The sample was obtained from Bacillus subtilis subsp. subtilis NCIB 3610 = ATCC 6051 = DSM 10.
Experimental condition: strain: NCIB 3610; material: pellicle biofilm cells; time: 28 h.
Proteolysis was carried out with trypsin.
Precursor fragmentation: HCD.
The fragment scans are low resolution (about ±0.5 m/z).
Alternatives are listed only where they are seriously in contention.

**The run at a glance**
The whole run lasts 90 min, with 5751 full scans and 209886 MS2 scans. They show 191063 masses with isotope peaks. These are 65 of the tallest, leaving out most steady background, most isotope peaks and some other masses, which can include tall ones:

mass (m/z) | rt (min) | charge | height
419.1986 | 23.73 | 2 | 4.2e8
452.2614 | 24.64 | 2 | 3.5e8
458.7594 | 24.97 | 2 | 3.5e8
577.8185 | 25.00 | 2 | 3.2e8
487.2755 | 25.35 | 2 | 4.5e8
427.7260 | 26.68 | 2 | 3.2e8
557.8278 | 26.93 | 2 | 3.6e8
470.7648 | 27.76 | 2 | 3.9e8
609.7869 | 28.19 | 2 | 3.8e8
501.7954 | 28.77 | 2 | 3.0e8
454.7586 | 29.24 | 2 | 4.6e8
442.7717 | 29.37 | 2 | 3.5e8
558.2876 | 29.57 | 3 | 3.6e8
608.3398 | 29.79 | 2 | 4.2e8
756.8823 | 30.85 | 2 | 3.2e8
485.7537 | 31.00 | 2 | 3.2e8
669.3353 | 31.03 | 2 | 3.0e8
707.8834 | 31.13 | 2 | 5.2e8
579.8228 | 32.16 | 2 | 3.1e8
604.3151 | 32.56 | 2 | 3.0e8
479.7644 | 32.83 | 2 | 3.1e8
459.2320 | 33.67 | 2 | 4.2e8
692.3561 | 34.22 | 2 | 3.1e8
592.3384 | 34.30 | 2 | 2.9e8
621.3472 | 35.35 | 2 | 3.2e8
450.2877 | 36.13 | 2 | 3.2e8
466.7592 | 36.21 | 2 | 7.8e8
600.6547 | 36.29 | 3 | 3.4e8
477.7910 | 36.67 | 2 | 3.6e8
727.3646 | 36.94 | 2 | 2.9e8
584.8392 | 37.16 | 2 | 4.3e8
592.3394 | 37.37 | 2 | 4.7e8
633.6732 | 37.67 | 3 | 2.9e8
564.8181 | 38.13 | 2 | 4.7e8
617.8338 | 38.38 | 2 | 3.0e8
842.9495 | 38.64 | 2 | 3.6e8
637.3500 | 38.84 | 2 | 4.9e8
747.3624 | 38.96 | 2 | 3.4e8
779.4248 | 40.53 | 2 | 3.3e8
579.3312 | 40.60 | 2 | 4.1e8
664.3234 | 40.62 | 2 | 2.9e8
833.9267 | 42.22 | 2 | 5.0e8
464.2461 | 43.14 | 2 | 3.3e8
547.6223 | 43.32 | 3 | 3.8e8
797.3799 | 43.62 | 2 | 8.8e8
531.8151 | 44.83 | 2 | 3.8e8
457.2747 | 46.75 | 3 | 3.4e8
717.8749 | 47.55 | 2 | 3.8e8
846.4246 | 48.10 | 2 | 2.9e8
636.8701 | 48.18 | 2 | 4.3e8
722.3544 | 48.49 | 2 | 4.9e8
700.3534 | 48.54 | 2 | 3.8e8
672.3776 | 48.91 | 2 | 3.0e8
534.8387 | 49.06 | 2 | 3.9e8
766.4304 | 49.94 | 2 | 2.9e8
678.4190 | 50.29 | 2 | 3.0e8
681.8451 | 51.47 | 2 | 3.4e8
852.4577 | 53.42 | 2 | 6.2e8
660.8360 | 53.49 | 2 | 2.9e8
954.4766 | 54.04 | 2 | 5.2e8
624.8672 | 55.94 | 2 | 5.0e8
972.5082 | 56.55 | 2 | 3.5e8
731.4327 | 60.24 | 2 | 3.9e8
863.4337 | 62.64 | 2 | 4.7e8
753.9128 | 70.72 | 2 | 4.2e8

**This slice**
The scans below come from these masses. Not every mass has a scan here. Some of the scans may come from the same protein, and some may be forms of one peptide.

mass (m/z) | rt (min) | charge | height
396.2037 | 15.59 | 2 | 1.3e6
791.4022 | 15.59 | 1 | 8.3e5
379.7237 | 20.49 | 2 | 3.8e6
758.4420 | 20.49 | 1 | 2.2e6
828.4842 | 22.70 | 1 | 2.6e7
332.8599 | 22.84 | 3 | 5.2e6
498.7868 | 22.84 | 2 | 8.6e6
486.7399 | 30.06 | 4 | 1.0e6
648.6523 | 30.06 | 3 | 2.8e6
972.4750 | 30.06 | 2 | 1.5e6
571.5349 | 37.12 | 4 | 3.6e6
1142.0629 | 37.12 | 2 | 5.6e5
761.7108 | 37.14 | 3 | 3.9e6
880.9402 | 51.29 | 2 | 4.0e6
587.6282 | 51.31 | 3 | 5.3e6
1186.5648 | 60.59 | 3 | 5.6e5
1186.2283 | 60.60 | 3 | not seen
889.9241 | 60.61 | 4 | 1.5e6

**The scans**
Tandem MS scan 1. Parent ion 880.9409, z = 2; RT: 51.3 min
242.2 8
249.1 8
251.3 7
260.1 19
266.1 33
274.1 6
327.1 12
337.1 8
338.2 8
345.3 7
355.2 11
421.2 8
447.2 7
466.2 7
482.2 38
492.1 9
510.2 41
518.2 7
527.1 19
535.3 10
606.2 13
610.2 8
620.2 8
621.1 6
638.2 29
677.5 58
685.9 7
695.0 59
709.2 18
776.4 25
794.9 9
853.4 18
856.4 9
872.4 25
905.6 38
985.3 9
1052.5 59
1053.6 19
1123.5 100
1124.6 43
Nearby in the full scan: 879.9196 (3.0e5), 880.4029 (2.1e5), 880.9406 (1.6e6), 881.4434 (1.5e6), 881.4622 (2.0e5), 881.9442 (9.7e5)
Ranking:
* GDSIHQAFEVAANFVR: 0.99
From: Hydroxymethylpyrimidine/phosphomethylpyrimidine kinase (thiD, O31620)
Interpreted peaks: 1123.5: y10, 1052.5: y9, 695.0: y12(2+), 677.5: y6, 1124.6: y10 13C, 510.2: b5, 905.6: y8, 482.2: a5, 638.2: b6, 776.4: y7, 1053.6: y9 13C, 260.1: b3, 527.1: y9(2+), 709.2: b7, 606.2: y5, 355.2: b4-H2O, 535.3: y4, 794.9: y14(2+), 985.3: b9, 492.1: b5-H2O, 856.4: b8, 242.2: b3-H2O, 620.2: b6-H2O, 610.2: a6, 421.2: y3, 685.9: y12-H2O(2+), 345.3: a4, 274.1: y2

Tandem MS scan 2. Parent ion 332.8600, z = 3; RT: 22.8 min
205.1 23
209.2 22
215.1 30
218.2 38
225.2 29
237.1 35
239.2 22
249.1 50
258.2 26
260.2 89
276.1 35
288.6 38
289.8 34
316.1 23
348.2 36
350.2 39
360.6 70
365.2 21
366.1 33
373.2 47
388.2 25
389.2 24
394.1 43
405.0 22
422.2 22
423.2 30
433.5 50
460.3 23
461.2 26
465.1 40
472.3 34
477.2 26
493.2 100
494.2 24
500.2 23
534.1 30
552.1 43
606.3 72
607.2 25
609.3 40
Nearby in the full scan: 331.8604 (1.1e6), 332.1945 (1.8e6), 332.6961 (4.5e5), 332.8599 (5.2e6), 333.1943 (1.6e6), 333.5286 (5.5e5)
Ranking:
* MGAQHVIIK: 0.99
From: Hydroxymethylpyrimidine/phosphomethylpyrimidine kinase (thiD, O31620)
Interpreted peaks: 260.2: y2, 433.5: y8(2+), 373.2: y3, 609.3: y5, 237.1: y4(2+), 472.3: y4, 388.2: b4, 405.0: y7(2+)

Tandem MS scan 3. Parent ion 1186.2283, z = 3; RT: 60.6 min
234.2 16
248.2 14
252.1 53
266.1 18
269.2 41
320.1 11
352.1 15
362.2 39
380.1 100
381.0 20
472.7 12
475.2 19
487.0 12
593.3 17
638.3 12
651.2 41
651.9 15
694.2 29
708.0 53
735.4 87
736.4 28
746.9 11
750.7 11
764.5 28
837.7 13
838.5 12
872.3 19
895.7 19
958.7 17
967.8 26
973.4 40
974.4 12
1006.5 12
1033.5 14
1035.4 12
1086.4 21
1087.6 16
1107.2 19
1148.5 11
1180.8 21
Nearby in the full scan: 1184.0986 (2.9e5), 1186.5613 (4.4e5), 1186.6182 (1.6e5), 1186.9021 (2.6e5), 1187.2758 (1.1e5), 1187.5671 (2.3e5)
Ranking:
* GGHQPEDNHITDLLFDGSMFMQITHPYINTK: 0.99
From: Hydroxymethylpyrimidine/phosphomethylpyrimidine kinase (thiD, O31620)
Interpreted peaks: 380.1: b4, 735.4: y6, 708.0: b13(2+), 252.1: b3, 651.2: b12(2+), 973.4: y8, 362.2: y3, 736.4: y6 13C, 764.5: b14(2+), 967.8: b18(2+) or b26-H2O(3+), 1086.4: y9, 381.0: b4 13C, 872.3: y7, 895.7: b16(2+) or b24(3+), 475.2: y4, 1087.6: y9 13C, 352.1: a4 or b7-H2O(2+), 248.2: y2, 837.7: b15(2+), 1006.5: y17-H2O(2+), 974.4: y8 13C, 638.3: y5, 746.9: y12(2+) or y19-H2O(3+), 1148.5: y29(3+)

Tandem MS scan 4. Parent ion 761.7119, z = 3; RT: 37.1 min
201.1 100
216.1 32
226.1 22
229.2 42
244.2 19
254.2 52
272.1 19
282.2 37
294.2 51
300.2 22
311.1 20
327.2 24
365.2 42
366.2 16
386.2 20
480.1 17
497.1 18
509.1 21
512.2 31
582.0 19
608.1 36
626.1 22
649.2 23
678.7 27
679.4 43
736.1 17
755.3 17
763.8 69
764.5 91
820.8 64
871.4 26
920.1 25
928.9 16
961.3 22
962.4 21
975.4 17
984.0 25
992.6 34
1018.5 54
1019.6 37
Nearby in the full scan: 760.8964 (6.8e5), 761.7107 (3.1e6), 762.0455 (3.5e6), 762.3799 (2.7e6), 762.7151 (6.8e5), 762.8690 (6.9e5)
Ranking:
* EAVENTLGIGSGHGPTNHFAFK: 0.99
From: Hydroxymethylpyrimidine/phosphomethylpyrimidine kinase (thiD, O31620)
Interpreted peaks: 201.1: b2, 763.8: y15(2+), 820.8: y16(2+), 1018.5: y9, 294.2: y2, 365.2: y3, 282.2: b3-H2O, 1019.6: y9 13C, 992.6: y19(2+), 512.2: y4, 678.7: y13(2+), 871.4: y17(2+), 649.2: y5, 961.3: y8, 300.2: b3, 272.1: a3

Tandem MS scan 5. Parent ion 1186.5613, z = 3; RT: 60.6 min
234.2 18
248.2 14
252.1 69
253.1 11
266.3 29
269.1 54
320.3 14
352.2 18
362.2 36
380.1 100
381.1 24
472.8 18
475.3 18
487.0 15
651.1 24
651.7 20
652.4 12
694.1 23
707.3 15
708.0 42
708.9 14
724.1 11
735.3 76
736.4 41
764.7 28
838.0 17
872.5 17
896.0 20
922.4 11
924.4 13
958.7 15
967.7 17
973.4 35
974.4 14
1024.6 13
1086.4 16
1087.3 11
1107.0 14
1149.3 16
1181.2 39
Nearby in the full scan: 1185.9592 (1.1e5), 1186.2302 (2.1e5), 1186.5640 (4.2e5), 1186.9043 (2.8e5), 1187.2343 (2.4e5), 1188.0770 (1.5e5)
Ranking:
* GGHQPEDNHITDLLFDGSMFMQITHPYINTK at M+1: 0.40
* GGHQPEDN(deam)HITDLLFDGSMFMQITHPYINTK: 0.30
* GGHQ(deam)PEDNHITDLLFDGSMFMQITHPYINTK: 0.10
* another sequence or form: 0.20
From: Hydroxymethylpyrimidine/phosphomethylpyrimidine kinase (thiD, O31620)
Interpreted peaks (best match): 380.1: b4, 735.3: y6, 252.1: b3, 708.0: b13(2+), 736.4: y6 13C, 362.2: y3, 973.4: y8, 764.7: b14(2+), 381.1: b4 13C, 475.3: y4, 352.2: a4 or b7-H2O(2+), 234.2: b3-H2O, 967.7: b18(2+), 872.5: y7, 838.0: b15(2+), 1086.4: y9, 248.2: y2, 974.4: y8 13C, 1107.0: b20(2+), 924.4: b17(2+), 1087.3: y9 13C

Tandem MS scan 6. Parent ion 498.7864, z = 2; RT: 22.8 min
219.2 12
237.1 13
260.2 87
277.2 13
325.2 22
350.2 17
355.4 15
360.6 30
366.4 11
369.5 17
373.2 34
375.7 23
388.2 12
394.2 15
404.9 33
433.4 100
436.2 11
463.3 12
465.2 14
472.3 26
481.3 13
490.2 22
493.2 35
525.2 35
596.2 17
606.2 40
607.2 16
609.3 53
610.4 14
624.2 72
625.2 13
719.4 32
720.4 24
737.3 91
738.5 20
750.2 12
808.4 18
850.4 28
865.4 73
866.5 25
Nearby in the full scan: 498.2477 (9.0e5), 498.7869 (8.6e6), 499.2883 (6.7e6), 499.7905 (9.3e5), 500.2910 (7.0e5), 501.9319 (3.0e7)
Same neutral mass as scan 2, at another charge and at about the same time. The peaks in common include scan 2's b4, y2, y3, y4, y5, y7(2+) and y8(2+).
Ranking:
* MGAQHVIIK: 0.99
From: Hydroxymethylpyrimidine/phosphomethylpyrimidine kinase (thiD, O31620)
Interpreted peaks: 433.4: y8(2+), 737.3: y6 or b7, 260.2: y2, 865.4: y8, 624.2: b6, 609.3: y5, 606.2: b6-H2O, 525.2: b5, 373.2: y3, 404.9: y7(2+), 850.4: b8, 472.3: y4, 866.5: y8 13C, 808.4: y7, 596.2: a6, 610.4: y5 13C, 625.2: b6 13C, 388.2: b4

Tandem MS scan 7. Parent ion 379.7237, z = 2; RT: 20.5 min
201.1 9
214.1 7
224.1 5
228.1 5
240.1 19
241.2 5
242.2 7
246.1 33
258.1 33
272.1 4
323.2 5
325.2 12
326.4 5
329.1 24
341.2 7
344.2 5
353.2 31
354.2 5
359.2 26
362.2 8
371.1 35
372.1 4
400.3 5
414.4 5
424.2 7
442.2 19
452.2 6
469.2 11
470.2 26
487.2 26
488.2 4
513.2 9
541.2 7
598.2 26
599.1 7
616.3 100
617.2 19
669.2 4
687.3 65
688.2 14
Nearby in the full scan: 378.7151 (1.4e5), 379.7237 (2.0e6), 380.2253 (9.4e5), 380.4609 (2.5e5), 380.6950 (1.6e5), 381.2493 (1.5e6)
Ranking:
* AAEQLVK: 0.99
From: Hydroxymethylpyrimidine/phosphomethylpyrimidine kinase (thiD, O31620)
Interpreted peaks: 616.3: y5, 687.3: y6, 371.1: parent-H2O(2+), 246.1: y2, 487.2: y4, 598.2: y5-H2O, 470.2: y4-NH3, 359.2: y3, 617.2: y5 13C, 688.2: y6 13C, 513.2: b5, 599.1: y5-H2O 13C, 341.2: y3-H2O, 400.3: b4, 344.2: y6(2+), 228.1: y2-H2O, 488.2: y4 13C, 272.1: b3

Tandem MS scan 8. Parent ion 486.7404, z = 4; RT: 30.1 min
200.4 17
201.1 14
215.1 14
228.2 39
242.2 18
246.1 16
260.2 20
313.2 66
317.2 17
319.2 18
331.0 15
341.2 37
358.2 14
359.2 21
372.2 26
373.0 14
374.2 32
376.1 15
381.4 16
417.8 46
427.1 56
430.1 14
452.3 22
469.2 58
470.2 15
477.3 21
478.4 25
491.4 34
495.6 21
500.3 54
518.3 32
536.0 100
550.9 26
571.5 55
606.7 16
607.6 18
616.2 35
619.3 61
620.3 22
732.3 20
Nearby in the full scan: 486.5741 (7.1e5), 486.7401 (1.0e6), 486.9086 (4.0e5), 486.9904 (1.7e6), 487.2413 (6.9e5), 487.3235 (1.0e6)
Ranking:
* HTHGTGC(cam)TFAAALTAQTAK: 0.99
From: Hydroxymethylpyrimidine/phosphomethylpyrimidine kinase (thiD, O31620)
Interpreted peaks: 536.0: b10(2+), 619.3: y6, 571.5: b11(2+), 500.3: b9(2+), 518.3: y5, 620.3: y6 13C, 732.3: y7, 319.2: y3, 381.4: b11(3+), 606.7: b12(2+), 376.1: b3, 201.1: y2-NH3, 430.1: y4-NH3

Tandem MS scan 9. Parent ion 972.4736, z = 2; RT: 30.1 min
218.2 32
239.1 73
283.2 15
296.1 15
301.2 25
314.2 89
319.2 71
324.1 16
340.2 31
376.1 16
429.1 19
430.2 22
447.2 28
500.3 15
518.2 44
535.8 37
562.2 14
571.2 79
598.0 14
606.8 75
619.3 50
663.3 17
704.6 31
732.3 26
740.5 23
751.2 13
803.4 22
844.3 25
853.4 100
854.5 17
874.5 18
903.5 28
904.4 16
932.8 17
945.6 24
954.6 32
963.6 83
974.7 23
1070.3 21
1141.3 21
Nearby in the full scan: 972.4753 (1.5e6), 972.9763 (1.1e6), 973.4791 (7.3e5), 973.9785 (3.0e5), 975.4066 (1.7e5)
Same neutral mass as scan 8, in a different charge state and at about the same time. Shared peaks include that scan's b3, b10(2+), b11(2+), b12(2+), y3, y5, y6 and y7.
Ranking:
* HTHGTGC(cam)TFAAALTAQTAK: 0.99
From: Hydroxymethylpyrimidine/phosphomethylpyrimidine kinase (thiD, O31620)
Interpreted peaks: 853.4: y17(2+), 963.6: parent-H2O(2+), 571.2: b11(2+), 606.8: b12(2+), 239.1: b2, 319.2: y3, 619.3: y6, 518.2: y5, 535.8: b10(2+), 218.2: y2, 447.2: y4, 732.3: y7, 844.3: y17-H2O(2+), 301.2: y3-H2O, 945.6: y10, 803.4: y8, 430.2: y4-NH3, 1141.3: b11, 1070.3: b10, 874.5: y9, 663.3: b13(2+), 376.1: b3, 500.3: b9(2+) or y5-H2O, 751.2: b7

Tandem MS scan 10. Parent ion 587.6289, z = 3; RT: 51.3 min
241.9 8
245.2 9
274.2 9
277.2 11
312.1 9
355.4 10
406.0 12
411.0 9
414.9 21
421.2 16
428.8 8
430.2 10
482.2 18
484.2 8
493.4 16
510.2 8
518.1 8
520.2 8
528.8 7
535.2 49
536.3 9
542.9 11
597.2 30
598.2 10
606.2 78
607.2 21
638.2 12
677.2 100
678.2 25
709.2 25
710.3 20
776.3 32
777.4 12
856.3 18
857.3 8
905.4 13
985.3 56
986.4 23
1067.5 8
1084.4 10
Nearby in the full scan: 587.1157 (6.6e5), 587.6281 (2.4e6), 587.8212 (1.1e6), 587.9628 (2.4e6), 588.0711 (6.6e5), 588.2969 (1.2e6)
The same neutral mass as scan 1, at another charge and at about the same time. Shared peaks include that scan's b9, y2, y3, y4, y5, y6, y7 and y8.
Ranking:
* GDSIHQAFEVAANFVR: 0.99
From: Hydroxymethylpyrimidine/phosphomethylpyrimidine kinase (thiD, O31620)
Interpreted peaks: 677.2: y6, 606.2: y5, 985.3: b9, 535.2: y4, 776.3: y7, 678.2: y6 13C, 709.2: b7, 986.4: b9 13C, 607.2: y5 13C, 856.3: b8, 482.2: a5, 421.2: y3, 493.4: b9(2+), 905.4: y8, 638.2: b6, 777.4: y7 13C, 542.9: b10(2+), 1084.4: b10, 355.4: b7(2+), 536.3: y4 13C, 274.2: y2, 857.3: b8 13C, 428.8: b8(2+), 510.2: b5, 241.9: b3-H2O, 484.2: b9-H2O(2+)

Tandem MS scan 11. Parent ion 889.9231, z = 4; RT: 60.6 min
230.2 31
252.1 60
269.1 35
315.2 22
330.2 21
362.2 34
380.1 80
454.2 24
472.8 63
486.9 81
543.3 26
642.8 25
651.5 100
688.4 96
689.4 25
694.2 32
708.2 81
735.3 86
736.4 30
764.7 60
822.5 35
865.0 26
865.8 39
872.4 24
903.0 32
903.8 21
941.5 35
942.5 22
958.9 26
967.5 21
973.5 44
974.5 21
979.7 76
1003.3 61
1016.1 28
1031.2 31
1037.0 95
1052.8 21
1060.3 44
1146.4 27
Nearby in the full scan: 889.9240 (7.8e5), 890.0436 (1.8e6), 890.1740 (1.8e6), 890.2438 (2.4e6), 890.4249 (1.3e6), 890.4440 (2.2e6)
Same neutral mass as scan 3, at another charge and at about the same time. The peaks in common include that scan's b3, b4, b12(2+), y3, y6, y7 and y8.
Ranking:
* GGHQPEDNHITDLLFDGSMFMQITHPYINTK: 0.90
From: Hydroxymethylpyrimidine/phosphomethylpyrimidine kinase (thiD, O31620)
Interpreted peaks: 651.5: b12(2+), 735.3: y6, 486.9: b9(2+), 380.1: b4, 252.1: b3, 973.5: y8, 362.2: y3, 736.4: y6 13C, 958.9: b18-NH3(2+) or b18-H2O(2+), 543.3: b10(2+), 872.4: y7, 967.5: b18(2+), 974.5: y8 13C

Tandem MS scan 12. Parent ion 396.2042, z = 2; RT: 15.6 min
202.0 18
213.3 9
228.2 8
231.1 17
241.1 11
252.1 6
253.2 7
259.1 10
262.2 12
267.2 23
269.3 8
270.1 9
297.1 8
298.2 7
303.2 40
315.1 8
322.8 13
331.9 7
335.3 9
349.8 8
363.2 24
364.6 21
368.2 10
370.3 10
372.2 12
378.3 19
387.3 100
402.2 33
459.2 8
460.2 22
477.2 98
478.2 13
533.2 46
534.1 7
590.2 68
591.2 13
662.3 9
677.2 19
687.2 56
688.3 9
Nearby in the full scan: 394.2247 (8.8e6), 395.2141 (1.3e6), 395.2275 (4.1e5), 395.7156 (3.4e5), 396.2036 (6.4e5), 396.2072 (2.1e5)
Ranking:
* NSLNTSR: 0.90
From: Hydroxymethylpyrimidine/phosphomethylpyrimidine kinase (thiD, O31620)
Interpreted peaks: 387.3: parent-H2O(2+), 477.2: y4, 590.2: y5, 363.2: y3, 460.2: y4-NH3, 677.2: y6, 202.0: b2, 591.2: y5 13C, 478.2: y4 13C, 262.2: y2, 297.1: b3-H2O, 459.2: y4-H2O, 315.1: b3

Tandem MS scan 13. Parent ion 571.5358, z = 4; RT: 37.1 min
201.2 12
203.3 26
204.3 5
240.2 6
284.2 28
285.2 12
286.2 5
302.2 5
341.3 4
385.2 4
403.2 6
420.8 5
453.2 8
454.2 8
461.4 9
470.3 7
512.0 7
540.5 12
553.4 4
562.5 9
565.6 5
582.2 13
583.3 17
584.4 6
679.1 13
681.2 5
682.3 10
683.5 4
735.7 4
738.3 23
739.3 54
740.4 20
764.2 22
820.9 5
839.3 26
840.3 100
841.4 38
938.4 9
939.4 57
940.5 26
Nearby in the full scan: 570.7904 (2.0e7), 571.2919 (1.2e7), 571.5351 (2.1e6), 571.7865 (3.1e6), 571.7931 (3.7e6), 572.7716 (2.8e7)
The same neutral mass as scan 4, in a different charge state and at about the same time. Recurring here: that scan's b2, y13(2+) and y15(2+).
Ranking:
* EAVENTLGIGSGHGPTNHFAFK: 0.90
From: Hydroxymethylpyrimidine/phosphomethylpyrimidine kinase (thiD, O31620)
Interpreted peaks: 739.3: b7-H2O, 764.2: y15(2+), 679.1: y13(2+), 201.2: b2, 453.2: y13(3+), 735.7: y14(2+)

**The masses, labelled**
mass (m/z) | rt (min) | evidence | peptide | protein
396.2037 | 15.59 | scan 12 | NSLNTSR | thiD
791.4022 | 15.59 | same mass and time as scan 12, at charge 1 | NSLNTSR | thiD
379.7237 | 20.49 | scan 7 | AAEQLVK | thiD
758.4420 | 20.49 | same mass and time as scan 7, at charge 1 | AAEQLVK | thiD
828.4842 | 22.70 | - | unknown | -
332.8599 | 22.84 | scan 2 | MGAQHVIIK | thiD
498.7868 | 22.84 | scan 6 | MGAQHVIIK | thiD
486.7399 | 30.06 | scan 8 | HTHGTGC(cam)TFAAALTAQTAK | thiD
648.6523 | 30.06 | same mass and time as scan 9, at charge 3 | HTHGTGC(cam)TFAAALTAQTAK | thiD
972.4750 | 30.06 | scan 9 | HTHGTGC(cam)TFAAALTAQTAK | thiD
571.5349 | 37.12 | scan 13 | EAVENTLGIGSGHGPTNHFAFK | thiD
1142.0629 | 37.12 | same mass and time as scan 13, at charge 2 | EAVENTLGIGSGHGPTNHFAFK | thiD
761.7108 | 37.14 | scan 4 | EAVENTLGIGSGHGPTNHFAFK | thiD
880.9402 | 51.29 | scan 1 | GDSIHQAFEVAANFVR | thiD
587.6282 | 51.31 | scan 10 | GDSIHQAFEVAANFVR | thiD
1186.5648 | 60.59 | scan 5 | GGHQPEDNHITDLLFDGSMFMQITHPYINTK at M+1 (modification uncertain) | thiD
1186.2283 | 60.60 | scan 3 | GGHQPEDNHITDLLFDGSMFMQITHPYINTK | thiD
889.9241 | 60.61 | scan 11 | GGHQPEDNHITDLLFDGSMFMQITHPYINTK | thiD

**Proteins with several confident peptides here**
- Scans 1, 2, 3, 4, 5, 6, 7, 8, 9, 10, 11, 12 and 13: 7 peptides of Hydroxymethylpyrimidine/phosphomethylpyrimidine kinase (thiD, O31620). These scans cover residues 160-263 and 265-271 of its 271 residues.